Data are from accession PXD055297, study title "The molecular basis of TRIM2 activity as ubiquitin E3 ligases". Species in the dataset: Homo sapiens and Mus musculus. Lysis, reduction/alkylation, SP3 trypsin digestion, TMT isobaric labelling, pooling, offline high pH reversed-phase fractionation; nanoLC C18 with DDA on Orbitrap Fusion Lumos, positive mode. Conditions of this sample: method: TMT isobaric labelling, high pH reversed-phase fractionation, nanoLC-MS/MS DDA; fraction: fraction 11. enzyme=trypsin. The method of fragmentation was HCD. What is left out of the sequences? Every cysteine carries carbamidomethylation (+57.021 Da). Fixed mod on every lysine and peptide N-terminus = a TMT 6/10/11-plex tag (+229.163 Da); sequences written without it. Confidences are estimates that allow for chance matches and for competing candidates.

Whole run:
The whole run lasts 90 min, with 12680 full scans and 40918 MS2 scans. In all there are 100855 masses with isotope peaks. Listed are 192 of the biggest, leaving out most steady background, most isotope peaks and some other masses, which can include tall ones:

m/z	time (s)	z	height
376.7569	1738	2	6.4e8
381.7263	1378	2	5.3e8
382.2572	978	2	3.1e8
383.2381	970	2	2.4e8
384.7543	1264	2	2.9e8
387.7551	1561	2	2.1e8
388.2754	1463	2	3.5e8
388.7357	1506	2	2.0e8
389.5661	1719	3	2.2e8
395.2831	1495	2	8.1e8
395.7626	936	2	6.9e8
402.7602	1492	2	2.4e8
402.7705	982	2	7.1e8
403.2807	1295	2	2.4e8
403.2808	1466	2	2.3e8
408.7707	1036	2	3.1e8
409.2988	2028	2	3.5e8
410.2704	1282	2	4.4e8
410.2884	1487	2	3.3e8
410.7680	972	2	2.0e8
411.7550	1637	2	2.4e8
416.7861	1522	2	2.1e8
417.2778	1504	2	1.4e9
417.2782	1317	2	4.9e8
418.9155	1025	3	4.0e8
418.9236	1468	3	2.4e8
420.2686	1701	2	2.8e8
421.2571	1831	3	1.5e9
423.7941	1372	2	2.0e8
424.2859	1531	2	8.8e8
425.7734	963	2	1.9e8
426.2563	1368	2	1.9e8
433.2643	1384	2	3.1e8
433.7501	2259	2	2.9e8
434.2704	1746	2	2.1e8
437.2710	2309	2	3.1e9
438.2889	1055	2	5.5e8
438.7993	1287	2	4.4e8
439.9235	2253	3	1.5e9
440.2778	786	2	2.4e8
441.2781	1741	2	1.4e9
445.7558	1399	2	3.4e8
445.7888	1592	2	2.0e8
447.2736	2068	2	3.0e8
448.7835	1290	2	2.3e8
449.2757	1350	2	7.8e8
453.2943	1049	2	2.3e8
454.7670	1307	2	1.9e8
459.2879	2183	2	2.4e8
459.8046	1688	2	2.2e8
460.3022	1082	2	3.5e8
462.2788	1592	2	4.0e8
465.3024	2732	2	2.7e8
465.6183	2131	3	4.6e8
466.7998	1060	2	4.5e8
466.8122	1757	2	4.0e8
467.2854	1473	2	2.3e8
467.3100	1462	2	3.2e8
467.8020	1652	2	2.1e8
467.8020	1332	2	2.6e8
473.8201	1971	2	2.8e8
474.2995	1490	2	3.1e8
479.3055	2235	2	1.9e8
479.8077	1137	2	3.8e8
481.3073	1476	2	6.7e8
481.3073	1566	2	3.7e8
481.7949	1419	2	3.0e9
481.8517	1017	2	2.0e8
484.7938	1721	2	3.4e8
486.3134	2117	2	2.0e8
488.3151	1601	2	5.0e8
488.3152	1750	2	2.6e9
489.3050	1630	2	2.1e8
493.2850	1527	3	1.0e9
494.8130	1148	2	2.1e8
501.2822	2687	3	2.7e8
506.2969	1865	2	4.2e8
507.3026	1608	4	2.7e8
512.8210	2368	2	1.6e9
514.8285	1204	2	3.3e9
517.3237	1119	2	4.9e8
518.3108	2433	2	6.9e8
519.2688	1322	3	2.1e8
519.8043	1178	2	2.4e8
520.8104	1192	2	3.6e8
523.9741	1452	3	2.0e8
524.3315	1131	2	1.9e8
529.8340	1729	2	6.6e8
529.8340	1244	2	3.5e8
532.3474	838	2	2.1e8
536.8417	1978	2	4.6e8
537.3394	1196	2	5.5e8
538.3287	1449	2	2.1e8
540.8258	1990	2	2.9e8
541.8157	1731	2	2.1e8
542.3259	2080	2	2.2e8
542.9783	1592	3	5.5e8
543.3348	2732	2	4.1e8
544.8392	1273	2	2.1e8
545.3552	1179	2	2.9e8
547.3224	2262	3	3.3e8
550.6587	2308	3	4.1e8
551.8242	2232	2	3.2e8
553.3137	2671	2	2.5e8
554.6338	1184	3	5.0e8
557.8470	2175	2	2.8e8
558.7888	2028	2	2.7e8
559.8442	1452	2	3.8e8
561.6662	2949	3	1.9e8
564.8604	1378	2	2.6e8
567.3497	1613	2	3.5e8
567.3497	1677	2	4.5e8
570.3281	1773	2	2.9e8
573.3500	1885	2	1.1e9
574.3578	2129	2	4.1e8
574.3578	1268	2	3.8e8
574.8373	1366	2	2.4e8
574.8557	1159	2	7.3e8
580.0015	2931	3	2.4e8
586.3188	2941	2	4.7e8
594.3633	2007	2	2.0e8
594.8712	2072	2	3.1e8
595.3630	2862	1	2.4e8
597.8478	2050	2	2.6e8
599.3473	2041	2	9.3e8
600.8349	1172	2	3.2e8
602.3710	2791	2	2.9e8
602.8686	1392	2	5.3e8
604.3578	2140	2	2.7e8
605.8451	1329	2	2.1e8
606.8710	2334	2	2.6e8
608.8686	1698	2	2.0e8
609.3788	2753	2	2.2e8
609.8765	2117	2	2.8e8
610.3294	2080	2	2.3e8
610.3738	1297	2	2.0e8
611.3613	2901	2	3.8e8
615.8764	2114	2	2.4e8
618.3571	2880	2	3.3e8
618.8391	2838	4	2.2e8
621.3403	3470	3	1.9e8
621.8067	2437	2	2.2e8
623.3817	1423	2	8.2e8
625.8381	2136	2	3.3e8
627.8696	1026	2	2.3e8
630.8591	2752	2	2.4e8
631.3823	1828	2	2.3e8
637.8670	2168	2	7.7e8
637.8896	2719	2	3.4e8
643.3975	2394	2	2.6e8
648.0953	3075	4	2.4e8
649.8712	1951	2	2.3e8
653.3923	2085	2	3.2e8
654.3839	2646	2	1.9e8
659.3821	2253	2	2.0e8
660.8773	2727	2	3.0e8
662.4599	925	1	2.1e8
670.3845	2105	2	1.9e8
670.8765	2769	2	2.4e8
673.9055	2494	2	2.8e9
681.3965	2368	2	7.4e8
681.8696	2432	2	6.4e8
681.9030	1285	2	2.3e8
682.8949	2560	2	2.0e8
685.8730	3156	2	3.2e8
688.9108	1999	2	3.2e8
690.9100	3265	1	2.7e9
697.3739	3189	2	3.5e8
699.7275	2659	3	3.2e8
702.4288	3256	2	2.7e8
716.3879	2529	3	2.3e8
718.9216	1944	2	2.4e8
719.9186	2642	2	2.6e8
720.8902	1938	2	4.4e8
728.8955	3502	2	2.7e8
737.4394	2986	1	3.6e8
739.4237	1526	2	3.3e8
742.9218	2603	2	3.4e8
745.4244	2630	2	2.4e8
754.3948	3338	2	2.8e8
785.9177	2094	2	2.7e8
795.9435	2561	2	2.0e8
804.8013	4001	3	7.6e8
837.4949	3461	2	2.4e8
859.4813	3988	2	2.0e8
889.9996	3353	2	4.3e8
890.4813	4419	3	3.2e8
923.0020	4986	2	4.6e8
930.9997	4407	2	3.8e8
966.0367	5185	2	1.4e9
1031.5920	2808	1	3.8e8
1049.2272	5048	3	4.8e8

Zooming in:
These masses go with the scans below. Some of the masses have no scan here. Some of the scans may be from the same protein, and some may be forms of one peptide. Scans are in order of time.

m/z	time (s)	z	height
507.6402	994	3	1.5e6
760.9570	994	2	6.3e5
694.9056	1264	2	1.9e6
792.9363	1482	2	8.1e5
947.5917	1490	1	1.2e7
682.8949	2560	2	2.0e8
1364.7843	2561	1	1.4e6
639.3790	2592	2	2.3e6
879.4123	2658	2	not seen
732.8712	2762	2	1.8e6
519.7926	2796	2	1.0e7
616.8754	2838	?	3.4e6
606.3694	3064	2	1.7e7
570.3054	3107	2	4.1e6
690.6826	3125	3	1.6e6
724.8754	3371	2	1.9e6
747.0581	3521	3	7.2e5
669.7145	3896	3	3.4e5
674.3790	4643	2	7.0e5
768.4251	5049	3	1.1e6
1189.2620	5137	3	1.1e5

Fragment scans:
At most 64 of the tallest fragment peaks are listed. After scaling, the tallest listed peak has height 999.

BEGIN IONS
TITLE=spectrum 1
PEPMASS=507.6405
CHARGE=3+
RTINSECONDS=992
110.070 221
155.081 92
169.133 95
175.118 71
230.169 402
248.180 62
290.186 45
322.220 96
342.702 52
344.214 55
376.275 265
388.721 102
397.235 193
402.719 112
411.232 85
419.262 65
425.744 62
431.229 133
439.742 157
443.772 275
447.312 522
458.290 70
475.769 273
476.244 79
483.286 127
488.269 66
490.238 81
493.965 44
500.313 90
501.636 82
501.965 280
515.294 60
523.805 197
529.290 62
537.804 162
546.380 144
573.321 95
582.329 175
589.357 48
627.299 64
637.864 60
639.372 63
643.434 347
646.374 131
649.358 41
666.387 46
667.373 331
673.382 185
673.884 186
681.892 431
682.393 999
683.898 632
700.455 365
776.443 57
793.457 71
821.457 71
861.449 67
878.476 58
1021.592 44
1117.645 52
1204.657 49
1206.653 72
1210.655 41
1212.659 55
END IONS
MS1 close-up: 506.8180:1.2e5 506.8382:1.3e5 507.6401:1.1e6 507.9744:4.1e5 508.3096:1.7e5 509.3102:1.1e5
Peak identities: 376.28 = y1, 447.31 = y2, 546.38 = y3, 643.43 = y4, 322.22 = y4++, 700.46 = y5, 419.26 = y6++, 1021.59 = y8, 589.36 = y9++, 344.21 = b1, 500.31 = b2, 342.70 = b4++, 821.46 = b5, 411.23 = b5++, 878.48 = b6, 439.74 = b6++, 488.27 = b7++, 537.80 = b8++, 573.32 = b9++, 483.29 = b2-NH3, 666.39 = b4-H2O, 667.37 = b4-NH3, 402.72 = b5-NH3++, 861.45 = b6-NH3, 431.23 = b6-NH3++, 529.29 = b8-NH3++, 793.46 = a5, 501.64 = parent-H2O+++, 501.97 = parent-NH3+++, 155.08 = int(GP), 110.07 = immonium H, 230.17 = cleaved tag
Peptide matches: {"NRPSHGPVAK": 0.99}
Protein: UDP-glucose:glycoprotein glucosyltransferase 1 (Uggt2, E9Q4X2)

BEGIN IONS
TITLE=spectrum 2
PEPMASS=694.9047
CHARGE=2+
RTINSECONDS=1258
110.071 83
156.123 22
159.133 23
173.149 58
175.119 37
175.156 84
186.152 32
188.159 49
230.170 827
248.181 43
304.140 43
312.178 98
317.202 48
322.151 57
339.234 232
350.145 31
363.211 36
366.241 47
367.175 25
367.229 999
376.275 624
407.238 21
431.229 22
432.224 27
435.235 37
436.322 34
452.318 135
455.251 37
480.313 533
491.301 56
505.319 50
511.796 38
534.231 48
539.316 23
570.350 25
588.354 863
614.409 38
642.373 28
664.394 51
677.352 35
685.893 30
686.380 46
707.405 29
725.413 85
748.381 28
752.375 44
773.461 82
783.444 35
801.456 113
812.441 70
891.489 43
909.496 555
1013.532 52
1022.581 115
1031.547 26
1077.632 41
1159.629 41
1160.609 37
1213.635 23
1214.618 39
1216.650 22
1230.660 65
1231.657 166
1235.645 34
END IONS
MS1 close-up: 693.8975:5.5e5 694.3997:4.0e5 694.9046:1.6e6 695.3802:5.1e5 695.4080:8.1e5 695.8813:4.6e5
Peak identities: 376.28 = y1, 491.30 = y2, 588.35 = y3, 725.41 = y4, 363.21 = y4++, 812.44 = y5, 909.50 = y6, 455.25 = y6++, 1022.58 = y7, 511.80 = y7++, 367.23 = b1, 480.31 = b2, 664.39 = b4, 801.46 = b5, 1013.53 = b7, 570.35 = y3-H2O, 707.41 = y4-H2O, 891.49 = y6-H2O, 783.44 = b5-H2O, 339.23 = a1, 452.32 = a2, 773.46 = a5, 685.89 = parent-H2O++, 304.14 = int(PSH-H2O), 322.15 = int(PSH), 350.15 = int(HPD), 435.24 = int(LPSH), 534.23 = int(PSHPD), 110.07 = immonium H, 230.17 = cleaved tag
Peptide matches: {"HLPSHPDK": 0.99}
Protein: Long-chain fatty acid transport protein 4 (Slc27a4, Q91VE0)

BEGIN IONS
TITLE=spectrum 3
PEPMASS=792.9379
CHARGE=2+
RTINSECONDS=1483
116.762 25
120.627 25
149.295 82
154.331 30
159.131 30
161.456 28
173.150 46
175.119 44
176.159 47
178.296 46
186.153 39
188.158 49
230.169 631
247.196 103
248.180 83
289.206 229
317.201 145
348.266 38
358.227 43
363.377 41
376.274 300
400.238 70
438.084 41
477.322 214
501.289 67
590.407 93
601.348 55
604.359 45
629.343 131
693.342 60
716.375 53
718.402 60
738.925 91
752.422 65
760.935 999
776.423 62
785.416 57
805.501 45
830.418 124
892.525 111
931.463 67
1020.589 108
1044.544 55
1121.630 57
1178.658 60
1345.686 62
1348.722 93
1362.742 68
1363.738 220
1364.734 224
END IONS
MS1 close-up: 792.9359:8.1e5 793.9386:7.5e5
Peak identities: 376.27 = y1, 477.32 = y2, 590.41 = y3, 805.50 = y5, 892.53 = y6, 1020.59 = y7, 1121.63 = y8, 317.20 = b1, 693.34 = b4, 400.24 = b2-CH4SO, 501.29 = b3-CH4SO, 629.34 = b4-CH4SO, 716.38 = b5-CH4SO, 830.42 = b6-CH4SO, 931.46 = b7-CH4SO, 1044.54 = b8-CH4SO, 289.21 = a1, 760.94 = parent-CH4SO++, 230.17 = cleaved tag
Peptide matches: {"SM(ox)TQSNTLTK": 0.99}
Protein: Serine/threonine-protein kinase MRCK beta (Cdc42bpb, Q7TT50)

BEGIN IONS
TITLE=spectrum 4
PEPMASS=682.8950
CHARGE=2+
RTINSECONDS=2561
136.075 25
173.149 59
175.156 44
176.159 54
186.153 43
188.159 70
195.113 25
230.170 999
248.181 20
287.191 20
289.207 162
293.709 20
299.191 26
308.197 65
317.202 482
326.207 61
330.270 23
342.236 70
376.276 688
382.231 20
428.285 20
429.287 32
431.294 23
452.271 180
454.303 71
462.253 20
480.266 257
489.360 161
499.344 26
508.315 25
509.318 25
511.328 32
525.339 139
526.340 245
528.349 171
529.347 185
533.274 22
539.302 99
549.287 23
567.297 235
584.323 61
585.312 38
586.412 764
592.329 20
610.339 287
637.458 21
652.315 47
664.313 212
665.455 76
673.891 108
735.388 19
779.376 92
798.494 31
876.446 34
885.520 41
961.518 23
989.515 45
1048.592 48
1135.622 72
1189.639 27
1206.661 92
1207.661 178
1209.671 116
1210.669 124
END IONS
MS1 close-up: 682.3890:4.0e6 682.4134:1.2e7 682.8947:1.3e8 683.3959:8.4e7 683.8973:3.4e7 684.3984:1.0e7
Peak identities: 376.28 = y1, 489.36 = y2, 586.41 = y3, 342.24 = y4++, 798.49 = y5, 885.52 = y6, 1048.59 = y7, 317.20 = b1, 480.27 = b2, 567.30 = b3, 779.38 = b5, 989.52 = b7, 665.46 = y4-H2O, 462.25 = b2-H2O, 549.29 = b3-H2O, 664.31 = b4-H2O, 289.21 = a1, 452.27 = a2, 539.30 = a3, 961.52 = a7, 673.89 = parent-H2O++, 195.11 = int(PP), 308.20 = int(PPL), 136.08 = immonium Y, 230.17 = cleaved tag
Peptide matches: {"SYSDPPLK": 0.99}
Protein: Heterogeneous nuclear ribonucleoprotein F (Hnrnpf, Q9Z2X1)

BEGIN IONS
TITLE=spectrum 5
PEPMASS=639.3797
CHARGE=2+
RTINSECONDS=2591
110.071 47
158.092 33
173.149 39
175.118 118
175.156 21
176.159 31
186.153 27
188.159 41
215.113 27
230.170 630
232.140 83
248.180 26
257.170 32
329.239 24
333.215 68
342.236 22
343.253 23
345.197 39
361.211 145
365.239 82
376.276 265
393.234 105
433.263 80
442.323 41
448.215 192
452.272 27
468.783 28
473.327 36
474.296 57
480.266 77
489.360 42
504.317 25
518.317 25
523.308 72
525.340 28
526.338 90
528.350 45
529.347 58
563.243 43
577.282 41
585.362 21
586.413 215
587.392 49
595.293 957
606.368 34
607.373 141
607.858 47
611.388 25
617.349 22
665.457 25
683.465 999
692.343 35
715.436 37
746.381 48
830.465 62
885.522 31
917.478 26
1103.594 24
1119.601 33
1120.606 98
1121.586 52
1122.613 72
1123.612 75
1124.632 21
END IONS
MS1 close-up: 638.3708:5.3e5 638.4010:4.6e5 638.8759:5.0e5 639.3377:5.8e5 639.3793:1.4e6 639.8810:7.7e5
Relative to scan 4, the neutral mass is about 87.03 Da lighter. The peaks in common include scan 4's y1, y2, y3, y4++ and y6. Moved by the same mass: scan 4's b2 to 393.23 (b1 here), b3 to 480.27 (b2 here), b5 to 692.34 (b4 here).
Peak identities: 376.28 = y1, 489.36 = y2, 586.41 = y3, 683.47 = y4, 342.24 = y4++, 885.52 = y6, 393.23 = b1, 480.27 = b2, 595.29 = b3, 692.34 = b4, 665.46 = y4-H2O, 577.28 = b3-H2O, 365.24 = a1, 452.27 = a2, 230.17 = cleaved tag
Peptide matches: {"YSDPPLK": 0.99}
Protein: Heterogeneous nuclear ribonucleoprotein F (Hnrnpf, Q9Z2X1)

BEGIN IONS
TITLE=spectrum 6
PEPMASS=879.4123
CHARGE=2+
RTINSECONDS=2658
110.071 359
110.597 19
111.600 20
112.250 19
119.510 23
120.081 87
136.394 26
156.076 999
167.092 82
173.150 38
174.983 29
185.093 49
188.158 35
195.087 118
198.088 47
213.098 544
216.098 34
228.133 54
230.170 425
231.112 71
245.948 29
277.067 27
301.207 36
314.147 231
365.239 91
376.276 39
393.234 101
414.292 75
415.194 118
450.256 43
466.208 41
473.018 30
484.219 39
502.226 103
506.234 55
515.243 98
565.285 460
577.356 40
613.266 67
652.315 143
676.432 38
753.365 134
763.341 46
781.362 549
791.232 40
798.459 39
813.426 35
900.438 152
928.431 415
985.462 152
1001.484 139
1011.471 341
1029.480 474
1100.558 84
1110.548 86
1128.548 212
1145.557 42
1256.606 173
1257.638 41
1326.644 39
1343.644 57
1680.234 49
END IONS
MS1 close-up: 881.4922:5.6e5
Peak identities: 156.08 = y1, 213.10 = y2, 314.15 = y3, 415.19 = y4, 502.23 = y5, 393.23 = b1, 450.26 = b2, 565.29 = b3, 652.32 = b4, 781.36 = b5, 928.43 = b6, 1029.48 = b7, 1128.55 = b8, 1256.61 = b9, 1343.64 = b10, 195.09 = y2-H2O, 484.22 = y5-H2O, 613.27 = y6-NH3, 763.34 = b5-H2O, 1011.47 = b7-H2O, 1110.55 = b8-H2O, 365.24 = a1, 753.37 = a5, 900.44 = a6, 1001.48 = a7, 198.09 = int(QS-H2O), 216.10 = int(QS), 228.13 = int(VQ), 110.07 = immonium H, 120.08 = immonium F, 230.17 = cleaved tag
Peptide matches: {"YGDSEFTVQSTTGH": 0.99}
Protein: Heterogeneous nuclear ribonucleoprotein F (Hnrnpf, Q9Z2X1)

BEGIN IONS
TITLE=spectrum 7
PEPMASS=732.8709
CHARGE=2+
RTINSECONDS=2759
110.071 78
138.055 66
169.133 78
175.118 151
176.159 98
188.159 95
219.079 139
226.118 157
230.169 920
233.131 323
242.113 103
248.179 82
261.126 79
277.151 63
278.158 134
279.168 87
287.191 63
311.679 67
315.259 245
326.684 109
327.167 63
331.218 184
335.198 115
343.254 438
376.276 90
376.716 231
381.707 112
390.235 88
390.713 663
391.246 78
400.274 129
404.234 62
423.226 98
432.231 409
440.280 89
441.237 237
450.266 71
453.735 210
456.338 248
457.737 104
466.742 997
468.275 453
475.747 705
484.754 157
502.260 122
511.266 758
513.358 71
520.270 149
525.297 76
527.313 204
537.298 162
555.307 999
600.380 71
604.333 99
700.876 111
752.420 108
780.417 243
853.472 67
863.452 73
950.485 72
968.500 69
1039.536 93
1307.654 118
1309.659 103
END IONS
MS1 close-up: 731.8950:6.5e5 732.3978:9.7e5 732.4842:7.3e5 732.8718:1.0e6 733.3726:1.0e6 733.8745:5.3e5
Peak identities: 279.17 = y2, 331.22 = b1, 468.28 = b2, 555.31 = b3, 780.42 = b5, 390.71 = b5++, 441.24 = b6++, 968.50 = b7, 484.75 = b7++, 1039.54 = b8, 520.27 = b8++, 450.27 = b2-H2O, 537.30 = b3-H2O, 381.71 = b5-H2O++, 863.45 = b6-H2O, 432.23 = b6-H2O++, 950.49 = b7-H2O, 475.75 = b7-H2O++, 511.27 = b8-H2O++, 440.28 = a2, 527.31 = a3, 752.42 = a5, 219.08 = int(AM(ox)), 226.12 = int(PQ), 233.13 = int(M(ox)L-CO), 261.13 = int(M(ox)L), 327.17 = int(PQT), 110.07 = immonium H, 230.17 = cleaved tag
Peptide matches: {"THSPQTSAM(ox)LF": 0.99}
Protein: Alanine--tRNA ligase, cytoplasmic (Aars1, Q8BGQ7)

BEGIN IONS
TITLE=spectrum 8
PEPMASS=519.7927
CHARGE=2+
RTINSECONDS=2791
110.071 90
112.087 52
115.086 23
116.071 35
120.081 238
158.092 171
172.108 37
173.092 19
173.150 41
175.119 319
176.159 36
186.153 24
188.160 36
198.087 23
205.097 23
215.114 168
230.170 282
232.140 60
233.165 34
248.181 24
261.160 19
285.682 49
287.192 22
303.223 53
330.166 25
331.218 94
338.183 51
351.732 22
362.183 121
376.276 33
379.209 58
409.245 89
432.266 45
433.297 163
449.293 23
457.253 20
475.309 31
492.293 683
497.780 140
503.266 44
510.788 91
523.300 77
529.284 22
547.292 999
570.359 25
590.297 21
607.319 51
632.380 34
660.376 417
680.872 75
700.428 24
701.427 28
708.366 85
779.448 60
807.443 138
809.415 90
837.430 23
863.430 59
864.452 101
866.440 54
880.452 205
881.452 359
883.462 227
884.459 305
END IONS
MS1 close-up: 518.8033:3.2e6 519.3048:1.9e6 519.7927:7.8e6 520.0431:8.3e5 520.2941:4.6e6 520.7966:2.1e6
Peak identities: 175.12 = y1, 232.14 = y2, 379.21 = y3, 492.29 = y4, 607.32 = y5, 708.37 = y6, 331.22 = b1, 432.27 = b2, 547.29 = b3, 660.38 = b4, 807.44 = b5, 158.09 = y1-NH3, 215.11 = y2-NH3, 362.18 = y3-NH3, 590.30 = y5-NH3, 529.28 = b3-H2O, 303.22 = a1, 632.38 = a4, 779.45 = a5, 510.79 = parent-H2O++, 205.10 = int(FG), 233.17 = int(LF-CO), 261.16 = int(LF), 330.17 = int(TDL), 112.09 = immonium R-NH3, 120.08 = immonium F, 230.17 = cleaved tag
Peptide matches: {"TTDLFGR": 0.99}
Protein: Heterogeneous nuclear ribonucleoprotein F (Hnrnpf, Q9Z2X1)

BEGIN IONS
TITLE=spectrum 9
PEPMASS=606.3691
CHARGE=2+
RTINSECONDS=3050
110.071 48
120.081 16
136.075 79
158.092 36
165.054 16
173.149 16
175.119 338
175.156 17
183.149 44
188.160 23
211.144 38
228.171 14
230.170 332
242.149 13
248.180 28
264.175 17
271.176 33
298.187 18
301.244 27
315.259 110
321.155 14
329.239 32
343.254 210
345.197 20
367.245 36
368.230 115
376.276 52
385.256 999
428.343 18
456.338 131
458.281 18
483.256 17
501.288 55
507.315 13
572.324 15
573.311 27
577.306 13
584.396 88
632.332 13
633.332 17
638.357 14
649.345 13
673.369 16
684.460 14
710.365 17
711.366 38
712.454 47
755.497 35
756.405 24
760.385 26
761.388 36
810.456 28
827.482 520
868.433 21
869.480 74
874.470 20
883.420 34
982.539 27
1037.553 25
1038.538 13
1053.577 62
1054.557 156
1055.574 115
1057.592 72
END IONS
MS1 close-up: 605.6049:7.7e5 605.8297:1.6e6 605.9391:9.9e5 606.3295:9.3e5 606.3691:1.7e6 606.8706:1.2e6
Peak identities: 175.12 = y1, 385.26 = y3, 756.41 = y6, 869.48 = y7, 343.25 = b1, 456.34 = b2, 584.40 = b3, 712.45 = b4, 827.48 = b5, 158.09 = y1-NH3, 271.18 = y2-NH3, 367.25 = y3-H2O, 368.23 = y3-NH3, 483.26 = y4-NH3, 810.46 = b5-NH3, 315.26 = a1, 428.34 = a2, 684.46 = a4, 183.15 = int(PL-CO), 211.14 = int(PL), 242.15 = int(IQ), 230.17 = cleaved tag
Peptide matches: {"IIQQDPLR": 0.99}
Protein: Long-chain fatty acid transport protein 4 (Slc27a4, Q91VE0)

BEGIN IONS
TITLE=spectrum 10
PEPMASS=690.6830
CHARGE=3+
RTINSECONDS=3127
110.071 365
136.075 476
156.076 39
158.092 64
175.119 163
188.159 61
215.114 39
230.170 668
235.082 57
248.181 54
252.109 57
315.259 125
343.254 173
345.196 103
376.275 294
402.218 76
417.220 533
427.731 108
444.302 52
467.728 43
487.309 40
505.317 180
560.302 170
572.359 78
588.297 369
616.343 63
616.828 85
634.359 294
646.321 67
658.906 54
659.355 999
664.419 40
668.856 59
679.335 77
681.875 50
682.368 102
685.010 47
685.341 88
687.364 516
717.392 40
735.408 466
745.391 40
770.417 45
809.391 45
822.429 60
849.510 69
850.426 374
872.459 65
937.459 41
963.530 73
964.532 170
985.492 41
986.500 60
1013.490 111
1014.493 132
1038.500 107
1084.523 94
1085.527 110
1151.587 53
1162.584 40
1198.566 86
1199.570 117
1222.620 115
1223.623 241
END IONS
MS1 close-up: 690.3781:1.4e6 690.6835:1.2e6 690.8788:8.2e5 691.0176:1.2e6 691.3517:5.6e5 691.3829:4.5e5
Peak identities: 376.28 = y1, 505.32 = y2, 634.36 = y3, 735.41 = y4, 872.46 = y5, 986.50 = y6, 345.20 = b1, 402.22 = b2, 588.30 = b3, 687.36 = b4, 850.43 = b5, 1013.49 = b6, 1084.52 = b7, 1198.57 = b8, 487.31 = y2-H2O, 616.34 = y3-H2O, 717.39 = y4-H2O, 427.73 = y5-H2O++, 560.30 = a3, 822.43 = a5, 985.49 = a6, 685.01 = parent-NH3+++, 252.11 = int(NH), 110.07 = immonium H, 136.08 = immonium Y, 230.17 = cleaved tag, 685.34 = parent-NH3+++ M+1, 1014.49 = b6 M+1, 1085.53 = b7 M+1, 1199.57 = b8 M+1
Peptide matches: {"DGWVYYANHTEEK": 0.99}
Protein: WW domain-containing oxidoreductase (Wwox, Q91WL8)

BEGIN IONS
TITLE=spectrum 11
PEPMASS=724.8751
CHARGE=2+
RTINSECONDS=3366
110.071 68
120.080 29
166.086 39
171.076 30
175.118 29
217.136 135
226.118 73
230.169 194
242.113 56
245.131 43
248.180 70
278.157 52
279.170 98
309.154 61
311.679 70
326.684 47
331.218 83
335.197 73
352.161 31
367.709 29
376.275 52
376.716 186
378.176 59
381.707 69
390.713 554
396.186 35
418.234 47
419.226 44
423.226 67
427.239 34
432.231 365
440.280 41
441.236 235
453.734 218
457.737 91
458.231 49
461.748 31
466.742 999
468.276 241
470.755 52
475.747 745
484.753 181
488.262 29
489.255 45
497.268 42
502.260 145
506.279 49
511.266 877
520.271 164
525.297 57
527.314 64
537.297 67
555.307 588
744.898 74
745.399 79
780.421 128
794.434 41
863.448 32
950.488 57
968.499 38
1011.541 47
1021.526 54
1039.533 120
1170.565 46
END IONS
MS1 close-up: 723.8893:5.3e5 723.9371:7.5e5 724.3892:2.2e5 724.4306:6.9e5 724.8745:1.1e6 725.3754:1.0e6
Against scan 7, the neutral mass is about 15.99 Da lighter. Recurring here: scan 7's b5, b5++, b6++, b7, b7++, b8, b8++ and y2.
Peak identities: 166.09 = y1, 279.17 = y2, 331.22 = b1, 468.28 = b2, 555.31 = b3, 780.42 = b5, 390.71 = b5++, 441.24 = b6++, 968.50 = b7, 484.75 = b7++, 1039.53 = b8, 520.27 = b8++, 1170.57 = b9, 537.30 = b3-H2O, 381.71 = b5-H2O++, 863.45 = b6-H2O, 432.23 = b6-H2O++, 950.49 = b7-H2O, 475.75 = b7-H2O++, 1021.53 = b8-H2O, 511.27 = b8-H2O++, 440.28 = a2, 527.31 = a3, 1011.54 = a8, 217.14 = int(ML-CO), 226.12 = int(PQ), 245.13 = int(ML), 110.07 = immonium H, 120.08 = immonium F, 230.17 = cleaved tag
Peptide matches: {"THSPQTSAMLF": 0.99}
Protein: Alanine--tRNA ligase, cytoplasmic (Aars1, Q8BGQ7)

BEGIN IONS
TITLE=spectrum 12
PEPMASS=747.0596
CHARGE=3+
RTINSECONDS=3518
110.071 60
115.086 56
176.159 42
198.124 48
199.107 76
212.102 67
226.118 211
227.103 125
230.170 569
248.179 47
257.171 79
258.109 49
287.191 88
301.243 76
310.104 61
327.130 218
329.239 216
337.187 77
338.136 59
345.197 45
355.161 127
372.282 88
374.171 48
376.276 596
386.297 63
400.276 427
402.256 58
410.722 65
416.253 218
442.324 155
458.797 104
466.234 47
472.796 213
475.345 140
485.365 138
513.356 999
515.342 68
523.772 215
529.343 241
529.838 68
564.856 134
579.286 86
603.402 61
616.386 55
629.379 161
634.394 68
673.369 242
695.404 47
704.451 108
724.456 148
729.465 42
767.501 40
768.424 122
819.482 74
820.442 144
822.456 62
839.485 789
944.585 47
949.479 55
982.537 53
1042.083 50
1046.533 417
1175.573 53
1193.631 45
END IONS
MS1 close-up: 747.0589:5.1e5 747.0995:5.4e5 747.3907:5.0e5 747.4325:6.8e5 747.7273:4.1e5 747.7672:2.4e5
Peak identities: 376.28 = y1, 257.17 = y2++, 673.37 = y3, 337.19 = y3++, 820.44 = y4, 410.72 = y4++, 949.48 = y5, 1046.53 = y6, 523.77 = y6++, 1175.57 = y7, 287.19 = b1, 400.28 = b2, 513.36 = b3, 724.46 = b5, 839.49 = b6, 1193.63 = b9, 466.23 = y5-H2O++, 579.29 = y7-H2O++, 822.46 = b6-NH3, 372.28 = a2, 485.37 = a3, 198.12 = int(PQ-CO), 199.11 = int(EP-CO), 212.10 = int(PN), 226.12 = int(PQ), 227.10 = int(EP), 258.11 = int(QE), 327.13 = int(PND), 355.16 = int(PQE), 374.17 = int(PEF), 110.07 = immonium H, 230.17 = cleaved tag
Peptide matches: {"GLLPNDPQEPEFCHK": 0.99}
Protein: Solute carrier family 53 member 1 (Xpr1, Q9Z0U0)

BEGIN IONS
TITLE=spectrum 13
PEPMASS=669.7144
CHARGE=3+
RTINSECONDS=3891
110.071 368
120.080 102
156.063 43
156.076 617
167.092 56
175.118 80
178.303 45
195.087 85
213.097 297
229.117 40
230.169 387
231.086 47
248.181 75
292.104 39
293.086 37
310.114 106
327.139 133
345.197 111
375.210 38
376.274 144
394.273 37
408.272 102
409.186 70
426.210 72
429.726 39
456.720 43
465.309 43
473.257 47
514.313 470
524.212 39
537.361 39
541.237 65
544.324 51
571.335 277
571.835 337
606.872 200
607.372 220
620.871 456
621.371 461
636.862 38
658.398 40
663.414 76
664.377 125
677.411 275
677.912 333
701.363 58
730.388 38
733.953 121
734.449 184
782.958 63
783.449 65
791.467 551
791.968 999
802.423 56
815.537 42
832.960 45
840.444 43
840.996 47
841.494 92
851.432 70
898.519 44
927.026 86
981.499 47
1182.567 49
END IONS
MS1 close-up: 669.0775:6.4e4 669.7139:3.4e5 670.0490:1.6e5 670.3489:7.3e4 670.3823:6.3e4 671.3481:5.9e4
Peak identities: 156.08 = y1, 213.10 = y2, 327.14 = y3, 426.21 = y4, 541.24 = y5, 345.20 = b1, 815.54 = b3, 408.27 = b3++, 514.31 = b5++, 571.34 = b6++, 620.87 = b7++, 677.41 = b8++, 733.95 = b9++, 791.47 = b10++, 841.00 = b11++, 195.09 = y2-H2O, 310.11 = y3-NH3, 409.19 = y4-NH3, 524.21 = y5-NH3, 782.96 = b10-NH3++, 229.12 = int(LD), 110.07 = immonium H, 230.17 = cleaved tag, 571.84 = b6++ M+1, 621.37 = b7++ M+1, 677.91 = b8++ M+1, 734.45 = b9++ M+1, 791.97 = b10++ M+1, 841.49 = b11++ M+1
Peptide matches: {"DIKPDNVLLDVNGH": 0.99}
Protein: Serine/threonine-protein kinase MRCK beta (Cdc42bpb, Q7TT50)

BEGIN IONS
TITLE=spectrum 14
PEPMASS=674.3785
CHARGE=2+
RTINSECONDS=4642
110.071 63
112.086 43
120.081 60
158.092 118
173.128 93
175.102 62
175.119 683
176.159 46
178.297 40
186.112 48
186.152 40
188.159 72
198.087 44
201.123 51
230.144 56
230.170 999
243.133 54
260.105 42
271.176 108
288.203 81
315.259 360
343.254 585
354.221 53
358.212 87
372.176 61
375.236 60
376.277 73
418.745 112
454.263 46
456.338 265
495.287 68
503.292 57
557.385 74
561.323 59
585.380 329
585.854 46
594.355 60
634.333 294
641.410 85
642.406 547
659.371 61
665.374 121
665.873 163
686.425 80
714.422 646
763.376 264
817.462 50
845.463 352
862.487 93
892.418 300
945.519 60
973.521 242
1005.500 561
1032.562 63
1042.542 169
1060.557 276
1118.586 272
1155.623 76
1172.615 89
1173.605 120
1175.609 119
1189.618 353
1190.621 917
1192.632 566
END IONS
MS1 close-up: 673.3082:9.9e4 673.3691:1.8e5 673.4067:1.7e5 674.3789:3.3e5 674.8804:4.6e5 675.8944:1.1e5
Peak identities: 175.12 = y1, 288.20 = y2, 375.24 = y3, 503.29 = y4, 634.33 = y5, 763.38 = y6, 892.42 = y7, 1005.50 = y8, 343.25 = b1, 456.34 = b2, 585.38 = b3, 714.42 = b4, 845.46 = b5, 973.52 = b6, 1060.56 = b7, 158.09 = y1-NH3, 271.18 = y2-NH3, 358.21 = y3-NH3, 1042.54 = b7-H2O, 1155.62 = b8-H2O, 315.26 = a1, 557.39 = a3, 686.43 = a4, 1032.56 = a7, 665.37 = parent-H2O++, 173.13 = int(SL-CO), 201.12 = int(SL), 243.13 = int(LE), 260.11 = int(MQ), 372.18 = int(LEE), 112.09 = immonium R-NH3, 230.17 = cleaved tag, 665.87 = parent-H2O++ M+1
Peptide matches: {"LLEEMQSLR": 0.99}
Protein: Serine/threonine-protein kinase MRCK beta (Cdc42bpb, Q7TT50)

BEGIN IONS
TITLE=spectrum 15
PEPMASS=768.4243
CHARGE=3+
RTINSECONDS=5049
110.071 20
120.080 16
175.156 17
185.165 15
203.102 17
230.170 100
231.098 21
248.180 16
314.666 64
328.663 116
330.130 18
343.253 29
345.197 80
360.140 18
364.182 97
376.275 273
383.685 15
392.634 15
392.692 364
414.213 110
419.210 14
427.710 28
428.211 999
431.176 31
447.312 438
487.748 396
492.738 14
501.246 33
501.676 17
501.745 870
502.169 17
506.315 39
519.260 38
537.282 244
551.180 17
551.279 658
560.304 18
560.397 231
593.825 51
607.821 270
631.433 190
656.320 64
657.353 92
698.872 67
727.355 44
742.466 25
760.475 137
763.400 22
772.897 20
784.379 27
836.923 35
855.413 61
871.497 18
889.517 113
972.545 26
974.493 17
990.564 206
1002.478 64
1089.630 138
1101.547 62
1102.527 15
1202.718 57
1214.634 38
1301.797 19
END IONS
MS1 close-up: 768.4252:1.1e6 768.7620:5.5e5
Peak identities: 376.28 = y1, 447.31 = y2, 560.40 = y3, 631.43 = y4, 760.48 = y5, 889.52 = y6, 990.56 = y7, 1089.63 = y8, 1202.72 = y9, 1301.80 = y10, 345.20 = b1, 519.26 = b3, 656.32 = b4, 328.66 = b4++, 727.36 = b5, 364.18 = b5++, 784.38 = b6, 392.69 = b6++, 855.41 = b7, 428.21 = b7++, 1002.48 = b8, 501.75 = b8++, 1101.55 = b9, 551.28 = b9++, 1214.63 = b10, 607.82 = b10++, 657.35 = b11++, 836.92 = b14++, 742.47 = y5-H2O, 972.55 = y7-H2O, 414.21 = b2-H2O, 501.25 = b3-H2O, 383.69 = b6-H2O++, 419.21 = b7-H2O++, 492.74 = b8-H2O++, 698.87 = b12-H2O++, 763.40 = b13-H2O++, 974.49 = a8, 203.10 = int(TE-CO), 231.10 = int(TE), 330.13 = int(EEA), 360.14 = int(TEE), 431.18 = int(TEEA), 110.07 = immonium H, 120.08 = immonium F, 230.17 = cleaved tag
Peptide matches: {"N(deam)SSHAGAFVIVTEEAIAK": 0.99}
Protein: Alanine--tRNA ligase, cytoplasmic (Aars1, Q8BGQ7)

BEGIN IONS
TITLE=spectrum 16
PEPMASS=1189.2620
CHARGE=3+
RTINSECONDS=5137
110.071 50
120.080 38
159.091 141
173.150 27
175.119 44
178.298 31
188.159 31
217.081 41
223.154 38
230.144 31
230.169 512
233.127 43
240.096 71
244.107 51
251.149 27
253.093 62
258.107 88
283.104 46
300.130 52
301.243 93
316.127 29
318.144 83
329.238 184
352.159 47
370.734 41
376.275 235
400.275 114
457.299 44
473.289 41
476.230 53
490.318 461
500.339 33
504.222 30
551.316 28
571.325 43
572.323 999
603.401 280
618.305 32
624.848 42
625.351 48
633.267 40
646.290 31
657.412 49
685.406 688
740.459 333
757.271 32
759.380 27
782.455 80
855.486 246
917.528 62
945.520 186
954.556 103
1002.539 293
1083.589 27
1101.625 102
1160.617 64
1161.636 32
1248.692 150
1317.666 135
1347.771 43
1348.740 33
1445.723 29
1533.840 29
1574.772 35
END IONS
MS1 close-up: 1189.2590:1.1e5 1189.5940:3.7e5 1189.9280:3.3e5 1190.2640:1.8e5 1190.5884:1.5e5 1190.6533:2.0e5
Peak identities: 376.28 = y1, 490.32 = y2, 603.40 = y3, 740.46 = y4, 370.73 = y4++, 855.49 = y5, 954.56 = y6, 1101.63 = y7, 551.32 = y7++, 1248.69 = y8, 624.85 = y8++, 329.24 = b1, 400.28 = b2, 457.30 = b3, 572.32 = b4, 685.41 = b5, 782.46 = b6, 945.52 = b7, 1002.54 = b8, 1317.67 = b10, 1445.72 = b11, 1574.77 = b12, 473.29 = y2-NH3, 301.24 = a1, 657.41 = a5, 917.53 = a7, 217.08 = int(TD), 223.15 = int(HI-CO), 240.10 = int(EQ-H2O), 244.11 = int(GW), 251.15 = int(HI), 253.09 = int(DH), 258.11 = int(EQ), 300.13 = int(NGQ), 316.13 = int(WE), 318.14 = int(PYG), 352.16 = int(VDH), 504.22 = int(PYGW), 633.27 = int(PYGWE), 110.07 = immonium H, 120.08 = immonium F, 159.09 = immonium W, 230.17 = cleaved tag, 625.35 = y8++ M+1
Peptide matches: {"VAGDLPYGWEQETDENGQVFFVDHINK": 0.99}
Protein: WW domain-containing oxidoreductase (Wwox, Q91WL8)

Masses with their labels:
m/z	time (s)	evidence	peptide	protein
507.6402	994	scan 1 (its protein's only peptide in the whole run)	NRPSHGPVAK	Uggt2 (rests on one peptide)
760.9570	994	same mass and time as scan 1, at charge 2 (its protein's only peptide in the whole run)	NRPSHGPVAK	Uggt2 (rests on one peptide)
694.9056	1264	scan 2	HLPSHPDK	Slc27a4
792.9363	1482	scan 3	SM(ox)TQSNTLTK	Cdc42bpb
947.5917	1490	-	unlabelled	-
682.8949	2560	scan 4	SYSDPPLK	Hnrnpf
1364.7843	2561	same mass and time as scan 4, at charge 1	SYSDPPLK	Hnrnpf
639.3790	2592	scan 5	YSDPPLK	Hnrnpf
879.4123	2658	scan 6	YGDSEFTVQSTTGH	Hnrnpf
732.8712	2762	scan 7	THSPQTSAM(ox)LF	Aars1
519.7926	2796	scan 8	TTDLFGR	Hnrnpf
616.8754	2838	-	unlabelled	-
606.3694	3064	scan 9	IIQQDPLR	Slc27a4
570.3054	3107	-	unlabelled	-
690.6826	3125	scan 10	DGWVYYANHTEEK	Wwox
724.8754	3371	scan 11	THSPQTSAMLF	Aars1
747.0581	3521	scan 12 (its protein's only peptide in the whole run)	GLLPNDPQEPEFCHK	Xpr1 (rests on one peptide)
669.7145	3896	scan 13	DIKPDNVLLDVNGH	Cdc42bpb
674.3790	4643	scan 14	LLEEMQSLR	Cdc42bpb
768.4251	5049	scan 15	N(deam)SSHAGAFVIVTEEAIAK	Aars1
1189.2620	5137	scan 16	VAGDLPYGWEQETDENGQVFFVDHINK	Wwox

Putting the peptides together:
- Scans 2 and 9: 2 peptides of Long-chain fatty acid transport protein 4 (Slc27a4, Q91VE0). These scans cover residues 228-235 and 451-458 of its 643 residues.
- Scans 3, 13 and 14: 3 peptides of Serine/threonine-protein kinase MRCK beta (Cdc42bpb, Q7TT50). These scans cover residues 200-213, 417-426 and 921-929 of its 1713 residues.
- Scans 4, 5, 6 and 8: 4 peptides of Heterogeneous nuclear ribonucleoprotein F (Hnrnpf, Q9Z2X1). These scans cover residues 193-200, 256-262 and 276-289 of its 415 residues.
- Scans 7, 11 and 15: 2 peptides of Alanine--tRNA ligase, cytoplasmic (Aars1, Q8BGQ7). These scans cover residues 730-747 and 880-890 of its 968 residues.
- Scans 10 and 16: 2 peptides of WW domain-containing oxidoreductase (Wwox, Q91WL8). These scans cover residues 29-41 and 55-81 of its 414 residues.